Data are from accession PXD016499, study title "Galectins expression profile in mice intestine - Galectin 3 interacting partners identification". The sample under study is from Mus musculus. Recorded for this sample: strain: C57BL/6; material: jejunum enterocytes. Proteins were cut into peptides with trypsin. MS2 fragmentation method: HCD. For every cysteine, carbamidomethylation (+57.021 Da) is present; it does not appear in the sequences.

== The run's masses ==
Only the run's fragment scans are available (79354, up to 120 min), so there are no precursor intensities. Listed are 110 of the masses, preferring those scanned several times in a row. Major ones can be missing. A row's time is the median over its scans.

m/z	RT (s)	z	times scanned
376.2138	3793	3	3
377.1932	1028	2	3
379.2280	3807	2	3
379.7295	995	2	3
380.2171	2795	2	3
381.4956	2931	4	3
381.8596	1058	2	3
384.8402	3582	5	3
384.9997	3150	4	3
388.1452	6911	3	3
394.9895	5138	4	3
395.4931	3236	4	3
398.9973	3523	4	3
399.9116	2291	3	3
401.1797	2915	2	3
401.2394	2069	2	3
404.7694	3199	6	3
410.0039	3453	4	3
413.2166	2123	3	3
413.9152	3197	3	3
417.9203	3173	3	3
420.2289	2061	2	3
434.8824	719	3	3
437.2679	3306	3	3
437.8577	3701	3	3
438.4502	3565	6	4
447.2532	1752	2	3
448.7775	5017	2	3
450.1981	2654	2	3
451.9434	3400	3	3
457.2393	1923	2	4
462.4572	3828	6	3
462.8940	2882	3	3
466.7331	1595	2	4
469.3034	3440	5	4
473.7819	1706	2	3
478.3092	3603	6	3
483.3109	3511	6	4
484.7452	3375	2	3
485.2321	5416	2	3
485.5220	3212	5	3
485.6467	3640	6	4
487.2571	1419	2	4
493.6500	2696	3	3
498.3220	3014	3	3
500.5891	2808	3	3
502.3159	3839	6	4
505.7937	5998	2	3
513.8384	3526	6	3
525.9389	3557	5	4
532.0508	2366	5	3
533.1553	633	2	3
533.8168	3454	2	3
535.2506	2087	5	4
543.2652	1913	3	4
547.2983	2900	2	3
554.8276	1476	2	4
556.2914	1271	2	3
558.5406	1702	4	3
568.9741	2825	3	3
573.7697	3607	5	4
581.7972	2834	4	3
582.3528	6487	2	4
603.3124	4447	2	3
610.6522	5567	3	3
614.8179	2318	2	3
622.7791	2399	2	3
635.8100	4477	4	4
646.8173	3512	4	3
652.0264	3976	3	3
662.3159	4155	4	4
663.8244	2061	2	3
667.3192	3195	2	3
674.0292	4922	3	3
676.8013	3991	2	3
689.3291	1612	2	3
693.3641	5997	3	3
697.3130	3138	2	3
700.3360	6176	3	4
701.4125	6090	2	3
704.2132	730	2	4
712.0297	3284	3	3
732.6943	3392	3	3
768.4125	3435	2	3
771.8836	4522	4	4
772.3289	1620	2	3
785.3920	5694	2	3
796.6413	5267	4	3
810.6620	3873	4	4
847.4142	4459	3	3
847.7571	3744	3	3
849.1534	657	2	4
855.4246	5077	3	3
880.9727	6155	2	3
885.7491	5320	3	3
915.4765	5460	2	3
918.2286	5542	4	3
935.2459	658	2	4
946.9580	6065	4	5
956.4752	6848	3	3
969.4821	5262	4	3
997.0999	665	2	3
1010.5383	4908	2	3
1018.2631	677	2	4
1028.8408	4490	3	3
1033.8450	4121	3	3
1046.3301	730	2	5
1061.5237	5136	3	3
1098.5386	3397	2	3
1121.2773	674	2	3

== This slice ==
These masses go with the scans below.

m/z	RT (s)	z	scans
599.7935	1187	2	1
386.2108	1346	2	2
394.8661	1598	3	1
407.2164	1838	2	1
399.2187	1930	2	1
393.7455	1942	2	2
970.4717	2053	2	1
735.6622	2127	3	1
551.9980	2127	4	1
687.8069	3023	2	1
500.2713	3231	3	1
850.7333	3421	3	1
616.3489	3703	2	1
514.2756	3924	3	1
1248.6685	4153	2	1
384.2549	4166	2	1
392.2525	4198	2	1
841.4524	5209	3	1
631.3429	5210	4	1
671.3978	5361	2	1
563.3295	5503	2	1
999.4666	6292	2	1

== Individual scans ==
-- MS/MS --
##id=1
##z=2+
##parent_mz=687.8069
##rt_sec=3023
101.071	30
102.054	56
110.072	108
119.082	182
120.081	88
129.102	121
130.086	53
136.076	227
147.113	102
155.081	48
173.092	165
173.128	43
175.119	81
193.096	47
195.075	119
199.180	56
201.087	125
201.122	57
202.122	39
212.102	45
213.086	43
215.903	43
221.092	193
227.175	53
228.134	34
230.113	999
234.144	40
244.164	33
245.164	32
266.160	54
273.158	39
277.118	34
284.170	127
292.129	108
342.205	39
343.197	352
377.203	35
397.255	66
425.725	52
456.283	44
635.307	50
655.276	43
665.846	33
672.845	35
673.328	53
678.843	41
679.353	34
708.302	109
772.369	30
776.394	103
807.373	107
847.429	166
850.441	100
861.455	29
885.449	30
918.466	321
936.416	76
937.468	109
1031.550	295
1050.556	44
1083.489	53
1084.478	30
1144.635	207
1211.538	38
Matched peaks: {"y1": 147.113, "y3": 377.203, "y6": 708.302, "y7": 807.373, "y8": 936.416, "y9": 1083.489, "y11": 1211.538, "b2": 221.092, "b3": 292.129, "y1-H2O": 129.102, "y1-NH3": 130.086, "a2": 193.096, "immonium E": 102.054, "immonium F": 120.081, "immonium Y": 136.076}
Leading candidate: YGAFEVSEDTEK
Certainty: almost certain, 99%

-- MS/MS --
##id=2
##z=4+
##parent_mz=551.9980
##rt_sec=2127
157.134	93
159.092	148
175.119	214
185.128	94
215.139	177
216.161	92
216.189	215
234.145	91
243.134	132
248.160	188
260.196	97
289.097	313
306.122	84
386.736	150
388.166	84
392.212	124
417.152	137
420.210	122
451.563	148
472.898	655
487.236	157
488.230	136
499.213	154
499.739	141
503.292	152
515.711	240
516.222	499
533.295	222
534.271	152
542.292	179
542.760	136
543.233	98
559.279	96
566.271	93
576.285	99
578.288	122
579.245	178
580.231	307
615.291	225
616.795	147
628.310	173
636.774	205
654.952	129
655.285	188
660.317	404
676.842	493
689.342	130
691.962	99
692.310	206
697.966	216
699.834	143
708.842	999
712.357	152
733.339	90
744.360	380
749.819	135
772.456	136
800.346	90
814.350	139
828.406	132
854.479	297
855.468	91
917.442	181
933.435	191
Matched peaks: {"y2": 234.145, "y4": 392.212, "y5": 578.288, "y8": 933.435, "y16^3": 654.952, "y17^3": 697.966, "b2": 243.134, "b10^2": 636.774, "b12^2": 749.819, "b13^2": 814.350, "b13^3": 543.233, "y3-H2O^2": 159.092, "y9-NH3^2": 516.222, "a2": 215.139, "y16^3 13C": 655.285}
Leading candidate: LEEDRENRDDPEEWGTSK
Certainty: highly likely, 90%

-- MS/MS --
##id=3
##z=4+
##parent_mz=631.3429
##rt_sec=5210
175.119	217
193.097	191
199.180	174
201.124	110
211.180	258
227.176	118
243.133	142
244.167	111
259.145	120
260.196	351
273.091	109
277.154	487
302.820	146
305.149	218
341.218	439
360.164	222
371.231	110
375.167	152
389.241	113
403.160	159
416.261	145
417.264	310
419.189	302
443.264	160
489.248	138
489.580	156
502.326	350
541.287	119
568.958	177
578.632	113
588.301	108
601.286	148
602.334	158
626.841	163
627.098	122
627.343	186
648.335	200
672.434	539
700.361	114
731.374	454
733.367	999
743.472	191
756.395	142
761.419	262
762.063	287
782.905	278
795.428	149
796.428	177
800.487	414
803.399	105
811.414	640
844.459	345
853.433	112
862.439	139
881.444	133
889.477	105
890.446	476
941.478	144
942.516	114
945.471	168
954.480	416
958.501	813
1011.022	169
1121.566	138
Matched peaks: {"y2": 260.196, "y3": 389.241, "y4": 502.326, "y6": 672.434, "y7": 743.472, "y8": 800.487, "y21^3": 762.063, "b12^2": 733.367, "b12^3": 489.248, "b13^2": 782.905, "b14^2": 811.414, "b14^3": 541.287, "b16^2": 890.446, "b18^2": 954.480, "b19^2": 1011.022, "y3-H2O": 371.231, "y14-NH3^2": 700.361, "b15-NH3^2": 853.433, "b16-H2O^2": 881.444, "b18-H2O^2": 945.471, "a2": 211.180, "precursor-H2O^4": 626.841, "int(LL-CO)": 199.180, "int(LL)": 227.176, "int(EL)": 243.133, "b12^3 13C": 489.580}
Leading candidate: [+26.0157]-IVSRPEELREDDVGTGAGLLEIK
Certainty: about even, 45%

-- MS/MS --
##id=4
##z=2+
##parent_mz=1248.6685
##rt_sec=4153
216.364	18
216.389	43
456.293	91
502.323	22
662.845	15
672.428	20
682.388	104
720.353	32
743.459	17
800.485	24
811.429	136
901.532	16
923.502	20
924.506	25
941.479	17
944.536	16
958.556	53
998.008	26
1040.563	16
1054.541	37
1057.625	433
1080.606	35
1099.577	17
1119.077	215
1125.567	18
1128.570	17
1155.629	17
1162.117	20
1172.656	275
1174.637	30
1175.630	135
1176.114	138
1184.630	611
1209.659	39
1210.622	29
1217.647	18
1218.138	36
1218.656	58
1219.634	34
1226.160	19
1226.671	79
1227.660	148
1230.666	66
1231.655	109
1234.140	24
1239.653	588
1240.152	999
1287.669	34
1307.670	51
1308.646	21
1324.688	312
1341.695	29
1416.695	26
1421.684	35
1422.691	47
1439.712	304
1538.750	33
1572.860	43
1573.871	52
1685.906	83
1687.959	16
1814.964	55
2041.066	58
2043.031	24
Matched peaks: {"y4": 502.323, "y6": 672.428, "y7": 743.459, "y8": 800.485, "y9": 901.532, "y10": 958.556, "y11": 1057.625, "y12": 1172.656, "y13": 1287.669, "y14": 1416.695, "y16": 1685.906, "y17": 1814.964, "y19": 2041.066, "b4": 456.293, "b6": 682.388, "b7": 811.429, "b8": 924.506, "b9": 1080.606, "b10": 1209.659, "b11": 1324.688, "b11^2": 662.845, "b12": 1439.712, "b12^2": 720.353, "b13": 1538.750, "b18^2": 941.479, "b19^2": 998.008, "b20^2": 1054.541, "b21^2": 1119.077, "b22^2": 1175.630, "y12-NH3": 1155.629, "b11-NH3": 1307.670, "b12-H2O": 1421.684, "b12-NH3": 1422.691, "precursor-H2O^2": 1239.653, "precursor-NH3^2": 1240.152}
Leading candidate: IVSRPEELREDDVGTGAGLLEIK
Certainty: almost certain, 99%

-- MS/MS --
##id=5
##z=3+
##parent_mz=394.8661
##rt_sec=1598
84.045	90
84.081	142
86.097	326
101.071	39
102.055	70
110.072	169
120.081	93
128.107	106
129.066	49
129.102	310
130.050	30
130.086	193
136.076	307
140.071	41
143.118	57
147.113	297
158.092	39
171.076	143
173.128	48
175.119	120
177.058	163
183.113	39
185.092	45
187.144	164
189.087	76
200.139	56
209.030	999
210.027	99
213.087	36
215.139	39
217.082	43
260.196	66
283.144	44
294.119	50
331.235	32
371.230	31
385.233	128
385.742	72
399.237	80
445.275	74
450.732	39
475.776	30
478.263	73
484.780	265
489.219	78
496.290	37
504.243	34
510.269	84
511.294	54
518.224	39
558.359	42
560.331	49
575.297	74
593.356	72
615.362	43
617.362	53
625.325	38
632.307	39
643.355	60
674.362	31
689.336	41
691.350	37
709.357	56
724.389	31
Matched peaks: {"y1": 175.119, "y4": 496.290, "y5": 593.356, "y6": 724.389, "y9^2": 510.269, "y1-NH3": 158.092, "immonium L/I": 86.097, "immonium H": 110.072, "immonium Y": 136.076}
Leading candidate: YSAHMPAHLR
Certainty: highly likely, 95%

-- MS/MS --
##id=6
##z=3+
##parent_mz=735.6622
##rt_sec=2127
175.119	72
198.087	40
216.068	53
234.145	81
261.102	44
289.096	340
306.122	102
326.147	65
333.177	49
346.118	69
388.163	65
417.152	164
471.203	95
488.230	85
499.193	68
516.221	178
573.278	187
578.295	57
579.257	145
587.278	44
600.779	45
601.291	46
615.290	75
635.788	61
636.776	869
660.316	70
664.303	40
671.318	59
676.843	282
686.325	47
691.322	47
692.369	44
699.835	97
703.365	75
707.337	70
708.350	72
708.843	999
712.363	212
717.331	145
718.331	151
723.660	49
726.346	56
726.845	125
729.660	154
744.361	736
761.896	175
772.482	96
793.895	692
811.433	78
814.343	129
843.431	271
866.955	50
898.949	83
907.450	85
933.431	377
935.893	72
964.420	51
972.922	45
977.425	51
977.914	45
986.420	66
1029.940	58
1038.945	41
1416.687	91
Same neutral mass as scan 2, at another charge and at about the same time. The peaks in common include scan 2's b10^2, b13^2, y2, y5 and y8.
Matched peaks: {"y2": 234.145, "y5": 578.295, "y6": 707.337, "y8": 933.431, "y12^2": 717.331, "b9^2": 579.257, "b10^2": 636.776, "b13^2": 814.343, "b15^2": 935.893, "b16^2": 986.420, "b17^2": 1029.940, "y9-NH3^2": 516.221, "y16-H2O^2": 972.922, "b16-H2O^2": 977.425, "b16-NH3^2": 977.914, "precursor-H2O^3": 729.660}
Leading candidate: LEEDRENRDDPEEWGTSK
Certainty: highly likely, 90%

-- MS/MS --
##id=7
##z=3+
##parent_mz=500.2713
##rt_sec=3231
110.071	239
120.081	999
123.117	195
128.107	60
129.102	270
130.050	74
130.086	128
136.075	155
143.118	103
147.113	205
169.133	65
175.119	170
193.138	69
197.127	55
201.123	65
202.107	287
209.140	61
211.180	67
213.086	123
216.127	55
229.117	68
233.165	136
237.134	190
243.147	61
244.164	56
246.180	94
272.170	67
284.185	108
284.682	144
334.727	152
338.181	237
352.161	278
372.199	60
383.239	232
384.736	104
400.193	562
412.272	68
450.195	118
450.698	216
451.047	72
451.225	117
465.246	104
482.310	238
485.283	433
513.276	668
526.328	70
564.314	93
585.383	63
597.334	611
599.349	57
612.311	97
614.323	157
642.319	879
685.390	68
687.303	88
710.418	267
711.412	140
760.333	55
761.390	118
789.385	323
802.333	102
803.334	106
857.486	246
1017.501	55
Matched peaks: {"y1": 147.113, "y2": 246.180, "y3": 383.239, "y4": 482.310, "y5": 597.334, "y6": 710.418, "y7": 857.486, "b3": 400.193, "b4": 513.276, "b5": 642.319, "b6": 789.385, "b8": 1017.501, "y1-H2O": 129.102, "y1-NH3": 130.086, "a3": 372.199, "a4": 485.283, "a5": 614.323, "a6": 761.390, "int(ID-CO)": 201.123, "int(VH-CO)": 209.140, "int(ID)": 229.117, "int(VH)": 237.134, "int(DVH)": 352.161, "int(IDVH)": 465.246, "immonium H": 110.071, "immonium F": 120.081}
Leading candidate: RENLEFIDVHVK
Certainty: almost certain, 99%

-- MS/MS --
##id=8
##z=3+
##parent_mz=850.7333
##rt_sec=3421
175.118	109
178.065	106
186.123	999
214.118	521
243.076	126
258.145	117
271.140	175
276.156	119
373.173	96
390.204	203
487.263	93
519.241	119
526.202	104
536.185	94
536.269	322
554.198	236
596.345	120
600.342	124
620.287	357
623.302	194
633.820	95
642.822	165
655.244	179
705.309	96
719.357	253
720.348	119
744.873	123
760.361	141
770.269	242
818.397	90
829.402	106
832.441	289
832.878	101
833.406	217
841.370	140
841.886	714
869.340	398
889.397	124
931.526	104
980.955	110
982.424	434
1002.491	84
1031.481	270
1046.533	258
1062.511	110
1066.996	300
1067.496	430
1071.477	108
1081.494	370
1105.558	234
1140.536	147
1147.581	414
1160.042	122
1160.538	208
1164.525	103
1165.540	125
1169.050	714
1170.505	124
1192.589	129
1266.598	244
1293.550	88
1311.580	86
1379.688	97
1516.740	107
Matched peaks: {"y2": 276.156, "y4": 536.269, "y5": 623.302, "y6": 760.361, "y7": 889.397, "y8": 1002.491, "y9": 1165.540, "y10": 1266.598, "y11": 1379.688, "y12": 1516.740, "y16^2": 980.955, "y17^2": 1031.481, "y18^2": 1066.996, "y19^2": 1140.536, "y20^2": 1169.050, "b2": 214.118, "b3": 271.140, "y2-H2O": 258.145, "y4-NH3": 519.241, "y20-H2O^2": 1160.042, "y20-NH3^2": 1160.538, "a2": 186.123, "y18^2 13C": 1067.496}
Leading candidate: NVGFATNNSEHITYLEHSPYEK
Certainty: almost certain, 99%

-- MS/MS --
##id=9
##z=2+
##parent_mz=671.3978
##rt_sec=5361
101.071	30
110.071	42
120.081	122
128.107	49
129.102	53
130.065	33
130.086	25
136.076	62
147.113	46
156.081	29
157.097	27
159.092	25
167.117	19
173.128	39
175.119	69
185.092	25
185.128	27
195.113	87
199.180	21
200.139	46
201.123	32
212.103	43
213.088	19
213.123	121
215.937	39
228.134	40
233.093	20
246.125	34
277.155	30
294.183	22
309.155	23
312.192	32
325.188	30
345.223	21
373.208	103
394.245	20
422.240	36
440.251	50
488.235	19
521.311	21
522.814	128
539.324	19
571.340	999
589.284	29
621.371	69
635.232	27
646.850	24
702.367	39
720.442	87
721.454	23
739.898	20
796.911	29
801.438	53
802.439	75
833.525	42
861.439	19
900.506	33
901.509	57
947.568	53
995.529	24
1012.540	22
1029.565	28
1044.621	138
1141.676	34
Matched peaks: {"y1": 175.119, "y3": 345.223, "y5": 621.371, "y6": 720.442, "y7": 833.525, "y8": 947.568, "y9": 1044.621, "y9^2": 522.814, "y10": 1141.676, "y10^2": 571.340, "b2": 201.123, "a2": 173.128, "int(SP-CO)": 157.097, "int(PP-CO)": 167.117, "int(SP)": 185.092, "int(PP)": 195.113, "int(NI-CO)": 200.139, "int(PN)": 212.103, "int(NI)": 228.134, "int(YI)": 277.155, "int(PPN)": 309.155, "int(PNI)": 325.188, "int(PPNI)": 422.240, "int(PPNIV)": 521.311, "immonium Y": 136.076}
Leading candidate: LSPPNIVYIGLR
Certainty: almost certain, 99%

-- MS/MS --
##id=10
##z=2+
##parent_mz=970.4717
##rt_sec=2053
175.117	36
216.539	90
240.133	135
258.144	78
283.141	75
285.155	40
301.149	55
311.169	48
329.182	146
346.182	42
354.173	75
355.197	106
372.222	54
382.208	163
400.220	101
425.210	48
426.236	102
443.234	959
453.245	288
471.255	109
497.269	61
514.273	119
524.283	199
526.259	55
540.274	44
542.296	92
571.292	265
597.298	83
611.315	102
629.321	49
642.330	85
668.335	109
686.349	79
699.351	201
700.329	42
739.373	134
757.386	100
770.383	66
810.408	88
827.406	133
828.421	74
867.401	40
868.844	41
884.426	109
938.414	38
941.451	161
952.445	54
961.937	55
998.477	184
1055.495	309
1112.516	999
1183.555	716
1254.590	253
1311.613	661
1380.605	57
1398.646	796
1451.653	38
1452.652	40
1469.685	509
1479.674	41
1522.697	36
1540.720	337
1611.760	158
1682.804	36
Matched peaks: {"y1": 175.117, "y4": 346.182, "y5": 443.234, "y6": 514.273, "y7": 571.292, "y8": 642.330, "y9": 699.351, "y10": 770.383, "y11": 827.406, "y12": 884.426, "y13": 941.451, "y14": 998.477, "y15": 1055.495, "y16": 1112.516, "y17": 1183.555, "y18": 1254.590, "y19": 1311.613, "y20": 1398.646, "y21": 1469.685, "y22": 1540.720, "y23": 1611.760, "y24": 1682.804, "b3": 258.144, "b4": 329.182, "b5": 400.220, "b6": 471.255, "b7": 542.296, "b8": 629.321, "b9": 686.349, "b10": 757.386, "b11": 828.421, "y12-NH3": 867.401, "y21-H2O": 1451.653, "y21-NH3": 1452.652, "y22-H2O": 1522.697, "b3-H2O": 240.133, "b4-H2O": 311.169, "b5-H2O": 382.208, "b6-H2O": 453.245, "b7-H2O": 524.283, "b8-H2O": 611.315, "b9-H2O": 668.335, "b10-H2O": 739.373, "b11-H2O": 810.408, "b22-H2O": 1479.674, "a5": 372.222, "int(GAPG)": 283.141, "int(AAAA)": 285.155, "int(AAAS)": 301.149}
Leading candidate: GTVAAAASGAAGGGGGGAGAGAPGGGR
Certainty: almost certain, 99%

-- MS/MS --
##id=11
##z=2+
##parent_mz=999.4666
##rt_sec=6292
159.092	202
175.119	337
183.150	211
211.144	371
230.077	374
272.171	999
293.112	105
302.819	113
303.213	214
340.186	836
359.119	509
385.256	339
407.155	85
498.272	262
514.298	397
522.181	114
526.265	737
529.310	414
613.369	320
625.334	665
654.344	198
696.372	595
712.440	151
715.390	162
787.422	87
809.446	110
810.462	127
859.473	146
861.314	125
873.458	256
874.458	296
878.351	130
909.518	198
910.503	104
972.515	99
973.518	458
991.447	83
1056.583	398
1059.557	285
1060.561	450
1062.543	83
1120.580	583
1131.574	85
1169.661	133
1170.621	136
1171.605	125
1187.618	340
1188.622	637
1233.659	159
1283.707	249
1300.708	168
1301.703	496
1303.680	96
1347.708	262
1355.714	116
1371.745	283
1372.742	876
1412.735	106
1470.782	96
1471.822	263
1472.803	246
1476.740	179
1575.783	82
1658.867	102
Matched peaks: {"y1": 175.119, "y2": 272.171, "y3": 385.256, "y4": 514.298, "y5": 613.369, "y6": 712.440, "y7": 859.473, "y8": 973.518, "y9": 1120.580, "y10": 1233.659, "y11": 1347.708, "y12": 1476.740, "b2": 230.077, "b3": 359.119, "b4": 522.181, "b7": 878.351, "y8-CH4SO": 909.518, "y9-CH4SO": 1056.583, "y10-CH4SO": 1169.661, "y11-CH4SO": 1283.707, "int(EIP)": 340.186, "int(YEN)": 407.155}
Leading candidate: NDEYENLFNM[+15.9949]VVEIPR
Certainty: almost certain, 99%

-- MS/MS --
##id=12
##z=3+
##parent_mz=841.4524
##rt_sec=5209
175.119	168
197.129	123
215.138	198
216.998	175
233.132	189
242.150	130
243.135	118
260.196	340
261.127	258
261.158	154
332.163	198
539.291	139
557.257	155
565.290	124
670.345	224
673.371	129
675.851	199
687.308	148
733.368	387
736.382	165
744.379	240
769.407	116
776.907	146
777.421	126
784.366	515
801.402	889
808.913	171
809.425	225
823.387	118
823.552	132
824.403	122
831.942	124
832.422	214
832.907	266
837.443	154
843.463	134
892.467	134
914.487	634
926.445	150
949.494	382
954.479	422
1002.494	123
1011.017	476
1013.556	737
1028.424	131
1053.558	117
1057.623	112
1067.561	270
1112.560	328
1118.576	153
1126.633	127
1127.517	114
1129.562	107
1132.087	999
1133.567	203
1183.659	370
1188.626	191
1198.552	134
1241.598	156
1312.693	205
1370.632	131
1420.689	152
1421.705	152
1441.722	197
Matched peaks: no assignments
Leading candidate: none found

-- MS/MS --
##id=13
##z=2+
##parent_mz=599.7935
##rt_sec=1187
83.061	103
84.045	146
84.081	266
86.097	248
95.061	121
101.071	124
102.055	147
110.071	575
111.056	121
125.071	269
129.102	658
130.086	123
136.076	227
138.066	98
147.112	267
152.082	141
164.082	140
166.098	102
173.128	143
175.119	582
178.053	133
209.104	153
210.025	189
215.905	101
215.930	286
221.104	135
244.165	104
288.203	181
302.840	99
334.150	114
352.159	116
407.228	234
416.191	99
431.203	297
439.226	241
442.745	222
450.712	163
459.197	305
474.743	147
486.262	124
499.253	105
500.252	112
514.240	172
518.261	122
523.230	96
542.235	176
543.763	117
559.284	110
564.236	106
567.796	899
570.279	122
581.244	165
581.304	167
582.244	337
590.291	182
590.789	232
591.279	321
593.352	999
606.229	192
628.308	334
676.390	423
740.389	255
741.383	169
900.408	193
Against scan 5, the neutral mass is about 16.00 Da heavier. Shared peaks include that scan's y1 and y5. Moved by the same mass, divided by the ion's charge: scan 5's y6 to 740.389, y9^2 to 518.261.
Matched peaks: {"y1": 175.119, "y2": 288.203, "y5": 593.352, "y6": 740.389, "y7^2": 439.226, "y8^2": 474.743, "y9^2": 518.261, "b4": 459.197, "b5": 606.229, "y6-CH4SO": 676.390, "y7-CH4SO^2": 407.228, "y8-CH4SO^2": 442.745, "y9-CH4SO^2": 486.262, "b5-CH4SO": 542.235, "a4": 431.203, "precursor-CH4SO^2": 567.796, "precursor-H2O^2": 590.789, "precursor-NH3^2": 591.279, "immonium L/I": 86.097, "immonium H": 110.071, "immonium Y": 136.076}
Leading candidate: YSAHM[+15.9949]PAHLR
Certainty: almost certain, 99%

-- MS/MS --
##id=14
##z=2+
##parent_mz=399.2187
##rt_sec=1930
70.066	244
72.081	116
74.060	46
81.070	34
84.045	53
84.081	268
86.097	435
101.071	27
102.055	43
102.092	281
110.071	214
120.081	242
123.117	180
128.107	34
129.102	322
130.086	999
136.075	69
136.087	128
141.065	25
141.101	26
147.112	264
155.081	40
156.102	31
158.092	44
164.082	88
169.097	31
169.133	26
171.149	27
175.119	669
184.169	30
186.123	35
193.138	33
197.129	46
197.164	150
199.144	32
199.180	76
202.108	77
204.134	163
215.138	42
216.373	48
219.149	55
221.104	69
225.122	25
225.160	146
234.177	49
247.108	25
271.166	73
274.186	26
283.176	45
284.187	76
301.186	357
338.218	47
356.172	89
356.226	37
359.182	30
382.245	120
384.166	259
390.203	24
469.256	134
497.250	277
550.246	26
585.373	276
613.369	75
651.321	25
Matched peaks: {"y1": 147.112, "y2": 204.134, "y3": 301.186, "b1": 164.082, "b2": 221.104, "b3": 384.166, "b4": 497.250, "b6": 651.321, "y1-H2O": 129.102, "y1-NH3": 130.086, "y2-H2O": 186.123, "y3-H2O": 283.176, "a1": 136.087, "a3": 356.172, "a4": 469.256, "int(PG)": 155.081, "immonium P": 70.066, "immonium K-NH3": 84.081, "immonium L/I": 86.097, "immonium H": 110.071, "immonium Y": 136.075}
Leading candidate: [+26.0157]-HGYIPGK
Certainty: highly likely, 90%

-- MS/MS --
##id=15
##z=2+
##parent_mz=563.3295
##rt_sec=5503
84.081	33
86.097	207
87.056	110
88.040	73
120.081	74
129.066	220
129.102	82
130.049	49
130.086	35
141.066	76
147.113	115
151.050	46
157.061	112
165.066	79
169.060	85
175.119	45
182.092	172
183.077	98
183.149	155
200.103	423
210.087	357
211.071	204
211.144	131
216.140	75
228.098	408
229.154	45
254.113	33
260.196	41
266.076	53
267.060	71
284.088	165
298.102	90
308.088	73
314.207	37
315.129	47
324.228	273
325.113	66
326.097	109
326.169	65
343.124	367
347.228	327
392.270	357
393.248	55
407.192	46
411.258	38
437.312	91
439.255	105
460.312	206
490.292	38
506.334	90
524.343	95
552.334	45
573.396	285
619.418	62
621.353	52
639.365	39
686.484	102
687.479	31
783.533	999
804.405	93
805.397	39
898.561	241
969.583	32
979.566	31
Matched peaks: {"y1": 147.113, "y2": 260.196, "y3": 347.228, "y4": 460.312, "y5": 573.396, "y6": 686.484, "y7": 783.533, "y7^2": 392.270, "y8": 898.561, "b1": 157.061, "b2": 228.098, "b3": 343.124, "y1-H2O": 129.102, "y1-NH3": 130.086, "b2-H2O": 210.087, "b2-NH3": 211.071, "b3-H2O": 325.113, "b3-NH3": 326.097, "a1": 129.066, "a2": 200.103, "a3": 315.129, "int(PI-CO)": 183.149, "int(PI)": 211.144, "int(LIS)": 314.207, "int(PIL)": 324.228, "int(DPI)": 326.169, "int(PILI)": 437.312, "int(DPIL)": 439.255, "int(PILIS)": 524.343, "immonium K-NH3": 84.081, "immonium L/I": 86.097, "immonium N": 87.056, "immonium D": 88.040}
Leading candidate: [+42.0106]-NADPILISLK
Certainty: more likely than not, 65%

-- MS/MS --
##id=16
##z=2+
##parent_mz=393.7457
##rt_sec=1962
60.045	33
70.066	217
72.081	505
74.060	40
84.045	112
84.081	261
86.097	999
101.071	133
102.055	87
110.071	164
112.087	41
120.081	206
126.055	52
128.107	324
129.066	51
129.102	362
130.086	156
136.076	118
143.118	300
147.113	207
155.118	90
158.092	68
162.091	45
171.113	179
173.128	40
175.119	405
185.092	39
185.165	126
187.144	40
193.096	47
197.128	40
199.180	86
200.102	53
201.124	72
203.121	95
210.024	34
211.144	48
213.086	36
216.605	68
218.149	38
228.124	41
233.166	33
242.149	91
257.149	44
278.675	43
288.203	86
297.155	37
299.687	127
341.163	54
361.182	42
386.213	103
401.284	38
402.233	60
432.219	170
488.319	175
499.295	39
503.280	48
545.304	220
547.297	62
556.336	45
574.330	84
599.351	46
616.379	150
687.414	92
Matched peaks: {"y1": 175.119, "y2": 288.203, "y3": 401.284, "y4": 488.319, "y5": 616.379, "y6": 687.414, "b2": 171.113, "y1-NH3": 158.092, "y5-NH3": 599.351, "y5-H2O^2": 299.687, "a2": 143.118, "int(SI-CO)": 173.128, "int(AQ)": 200.102, "int(SI)": 201.124, "immonium S": 60.045, "immonium V": 72.081, "immonium Q-NH3": 84.045, "immonium L/I": 86.097, "immonium Q": 101.071, "immonium R-NH3": 112.087}
Leading candidate: VAQSILR
Certainty: almost certain, 99%

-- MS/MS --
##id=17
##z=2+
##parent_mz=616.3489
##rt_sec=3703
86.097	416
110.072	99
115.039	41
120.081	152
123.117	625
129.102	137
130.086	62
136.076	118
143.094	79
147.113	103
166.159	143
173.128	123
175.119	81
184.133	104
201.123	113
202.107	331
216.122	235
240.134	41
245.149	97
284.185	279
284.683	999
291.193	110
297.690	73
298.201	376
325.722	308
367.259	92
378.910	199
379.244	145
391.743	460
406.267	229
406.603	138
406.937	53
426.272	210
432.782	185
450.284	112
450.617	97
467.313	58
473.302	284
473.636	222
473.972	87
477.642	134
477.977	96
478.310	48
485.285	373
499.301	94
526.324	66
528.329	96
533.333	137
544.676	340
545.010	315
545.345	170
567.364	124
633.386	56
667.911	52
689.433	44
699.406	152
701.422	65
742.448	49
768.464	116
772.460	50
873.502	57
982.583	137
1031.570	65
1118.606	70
Matched peaks: {"y1": 147.113, "y6": 701.422, "y7": 772.460, "y8": 873.502, "y10": 1031.570, "y11": 1118.606, "b2": 201.123, "y1-H2O": 129.102, "y1-NH3": 130.086, "b3-H2O": 240.134, "a2": 173.128, "immonium L/I": 86.097}
Leading candidate: ISGTTALQEALK
Certainty: highly likely, 90%

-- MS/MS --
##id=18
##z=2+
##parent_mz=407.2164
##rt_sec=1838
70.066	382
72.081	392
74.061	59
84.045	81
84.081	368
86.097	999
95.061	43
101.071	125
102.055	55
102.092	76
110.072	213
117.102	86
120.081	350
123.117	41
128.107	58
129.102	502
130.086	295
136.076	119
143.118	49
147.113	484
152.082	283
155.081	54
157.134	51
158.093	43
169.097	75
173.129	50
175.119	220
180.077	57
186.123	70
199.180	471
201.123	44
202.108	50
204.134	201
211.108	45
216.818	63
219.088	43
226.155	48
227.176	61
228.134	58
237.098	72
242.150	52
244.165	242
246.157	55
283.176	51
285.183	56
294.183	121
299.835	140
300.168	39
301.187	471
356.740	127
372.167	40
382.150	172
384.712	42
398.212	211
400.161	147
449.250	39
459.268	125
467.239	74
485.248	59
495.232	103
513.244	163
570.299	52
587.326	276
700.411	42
Compared with scan 14, this peptide measures about 16.00 Da heavier. The peaks in common include scan 14's y1, y2 and y3. Shifted by that mass: that scan's b1 to 180.077, b2 to 237.098, b3 to 400.161, b4 to 513.244.
Matched peaks: {"y1": 147.113, "y2": 204.134, "y3": 301.187, "b1": 180.077, "b2": 237.098, "b3": 400.161, "b4": 513.244, "y1-H2O": 129.102, "y1-NH3": 130.086, "y2-H2O": 186.123, "y3-H2O": 283.176, "b2-H2O": 219.088, "b3-H2O": 382.150, "b4-H2O": 495.232, "a1": 152.082, "a3": 372.167, "a4": 485.248, "precursor-H2O^2": 398.212, "int(PG)": 155.081, "immonium P": 70.066, "immonium K-NH3": 84.081, "immonium L/I": 86.097, "immonium H": 110.072, "immonium Y": 136.076}
Leading candidate: [+42.0106]-HGYIPGK
Certainty: highly likely, 85%

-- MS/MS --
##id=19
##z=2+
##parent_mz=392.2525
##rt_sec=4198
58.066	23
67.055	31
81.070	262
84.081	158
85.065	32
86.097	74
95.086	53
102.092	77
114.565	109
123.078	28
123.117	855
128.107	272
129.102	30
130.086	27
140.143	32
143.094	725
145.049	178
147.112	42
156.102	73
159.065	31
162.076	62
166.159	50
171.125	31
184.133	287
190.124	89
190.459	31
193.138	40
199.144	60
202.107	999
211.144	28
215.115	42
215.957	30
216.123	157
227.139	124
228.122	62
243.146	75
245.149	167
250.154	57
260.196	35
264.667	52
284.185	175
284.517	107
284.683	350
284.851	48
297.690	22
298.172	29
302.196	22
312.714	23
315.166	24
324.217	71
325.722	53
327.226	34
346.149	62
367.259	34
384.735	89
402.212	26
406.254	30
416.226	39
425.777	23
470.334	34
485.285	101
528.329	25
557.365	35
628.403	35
Matched peaks: {"y1": 147.112, "y2": 260.196, "y4": 470.334, "y5": 557.365, "y6": 628.403, "b1": 156.102, "b2": 227.139, "y1-H2O": 129.102, "y1-NH3": 130.086, "a1": 128.107, "a2": 199.144, "immonium K-NH3": 84.081, "immonium L/I": 86.097}
Leading candidate: [+42.0106]-LASPLLK
Certainty: about even, 40%

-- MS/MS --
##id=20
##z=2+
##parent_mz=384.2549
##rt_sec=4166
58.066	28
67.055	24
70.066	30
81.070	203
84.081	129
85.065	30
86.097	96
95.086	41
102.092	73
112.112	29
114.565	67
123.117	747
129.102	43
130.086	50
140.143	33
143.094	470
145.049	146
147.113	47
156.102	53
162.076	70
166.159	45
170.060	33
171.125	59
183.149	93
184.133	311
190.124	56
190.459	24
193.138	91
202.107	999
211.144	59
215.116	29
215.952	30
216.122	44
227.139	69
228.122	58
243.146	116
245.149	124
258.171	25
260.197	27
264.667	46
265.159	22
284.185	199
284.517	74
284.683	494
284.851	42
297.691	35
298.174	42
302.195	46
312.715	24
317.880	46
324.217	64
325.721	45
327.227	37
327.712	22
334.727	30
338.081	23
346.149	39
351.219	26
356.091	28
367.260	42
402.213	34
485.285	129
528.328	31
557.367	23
Matched peaks: {"y1": 147.113, "y2": 260.197, "y5": 557.367, "b2": 211.144, "b3": 298.174, "y1-H2O": 129.102, "y1-NH3": 130.086, "a1": 112.112, "a2": 183.149, "immonium P": 70.066, "immonium K-NH3": 84.081, "immonium L/I": 86.097}
Leading candidate: [+26.0157]-LASPLLK
Certainty: less likely, 30%

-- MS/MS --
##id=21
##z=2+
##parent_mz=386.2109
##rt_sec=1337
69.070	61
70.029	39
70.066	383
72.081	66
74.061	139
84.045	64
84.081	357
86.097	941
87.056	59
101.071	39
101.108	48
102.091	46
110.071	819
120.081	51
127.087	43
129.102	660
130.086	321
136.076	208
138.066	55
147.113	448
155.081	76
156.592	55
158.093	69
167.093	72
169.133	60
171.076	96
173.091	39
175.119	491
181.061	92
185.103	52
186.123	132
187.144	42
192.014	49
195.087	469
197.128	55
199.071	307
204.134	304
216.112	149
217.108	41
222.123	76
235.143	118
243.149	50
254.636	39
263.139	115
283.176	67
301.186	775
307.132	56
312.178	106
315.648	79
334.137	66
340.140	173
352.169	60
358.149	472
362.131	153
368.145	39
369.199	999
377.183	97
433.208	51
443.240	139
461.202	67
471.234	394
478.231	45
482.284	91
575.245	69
Compared with scan 14, the neutral mass is about 26.02 Da lighter. The peaks in common include that scan's y1, y2 and y3. Shifted by that mass: scan 14's b2 to 195.087, b3 to 358.149, b4 to 471.234.
Matched peaks: {"y1": 147.113, "y2": 204.134, "y3": 301.186, "b2": 195.087, "b3": 358.149, "b4": 471.234, "y1-H2O": 129.102, "y1-NH3": 130.086, "y2-H2O": 186.123, "y3-H2O": 283.176, "b3-H2O": 340.140, "a2": 167.093, "a4": 443.240, "int(PG-CO)": 127.087, "int(PG)": 155.081, "immonium P": 70.066, "immonium K-NH3": 84.081, "immonium L/I": 86.097, "immonium K": 101.108, "immonium H": 110.071, "immonium Y": 136.076}
Leading candidate: HGYIPGK
Certainty: almost certain, 99%

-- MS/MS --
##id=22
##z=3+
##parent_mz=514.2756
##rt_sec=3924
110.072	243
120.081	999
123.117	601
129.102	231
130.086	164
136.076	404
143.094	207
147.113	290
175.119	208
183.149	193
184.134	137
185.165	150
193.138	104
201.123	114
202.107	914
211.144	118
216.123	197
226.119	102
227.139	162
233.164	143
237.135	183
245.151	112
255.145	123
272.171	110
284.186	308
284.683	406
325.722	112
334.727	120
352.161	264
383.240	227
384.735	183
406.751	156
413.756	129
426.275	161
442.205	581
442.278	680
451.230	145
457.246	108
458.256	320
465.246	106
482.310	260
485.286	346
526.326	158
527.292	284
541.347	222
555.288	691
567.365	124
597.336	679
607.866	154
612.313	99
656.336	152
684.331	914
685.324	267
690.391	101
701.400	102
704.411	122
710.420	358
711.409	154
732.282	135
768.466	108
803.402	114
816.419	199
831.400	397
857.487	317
Against scan 7, this peptide measures about 42.01 Da heavier. Recurring here: that scan's y1, y3, y4, y5, y6 and y7. Moved by the same mass: scan 7's b3 to 442.205, b4 to 555.288, b5 to 684.331, b6 to 831.400.
Matched peaks: {"y1": 147.113, "y3": 383.240, "y4": 482.310, "y5": 597.336, "y6": 710.420, "y7": 857.487, "b3": 442.205, "b4": 555.288, "b5": 684.331, "b6": 831.400, "y1-H2O": 129.102, "y1-NH3": 130.086, "a4": 527.292, "a5": 656.336, "a6": 803.402, "int(DVH)": 352.161, "int(DVHV)": 451.230, "int(IDVH)": 465.246, "immonium H": 110.072, "immonium F": 120.081}
Leading candidate: [+42.0106]-RENLEFIDVHVK
Certainty: more likely than not, 80%

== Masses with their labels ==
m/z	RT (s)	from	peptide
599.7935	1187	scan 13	YSAHM[+15.9949]PAHLR
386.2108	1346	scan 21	HGYIPGK
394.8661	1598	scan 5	YSAHMPAHLR
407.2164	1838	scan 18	[+42.0106]-HGYIPGK
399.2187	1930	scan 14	[+26.0157]-HGYIPGK
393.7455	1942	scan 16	VAQSILR
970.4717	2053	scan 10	GTVAAAASGAAGGGGGGAGAGAPGGGR
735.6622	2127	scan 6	LEEDRENRDDPEEWGTSK
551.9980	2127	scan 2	LEEDRENRDDPEEWGTSK
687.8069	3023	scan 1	YGAFEVSEDTEK
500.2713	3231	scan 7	RENLEFIDVHVK
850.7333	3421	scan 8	NVGFATNNSEHITYLEHSPYEK
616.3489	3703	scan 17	ISGTTALQEALK
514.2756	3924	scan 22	[+42.0106]-RENLEFIDVHVK (uncertain)
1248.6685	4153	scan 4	IVSRPEELREDDVGTGAGLLEIK
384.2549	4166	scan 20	[+26.0157]-LASPLLK (only a guess)
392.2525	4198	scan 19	[+42.0106]-LASPLLK (only a guess)
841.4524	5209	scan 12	unknown
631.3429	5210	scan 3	[+26.0157]-IVSRPEELREDDVGTGAGLLEIK (only a guess)
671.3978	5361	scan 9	LSPPNIVYIGLR
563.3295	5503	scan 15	[+42.0106]-NADPILISLK (uncertain)
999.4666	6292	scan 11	NDEYENLFNM[+15.9949]VVEIPR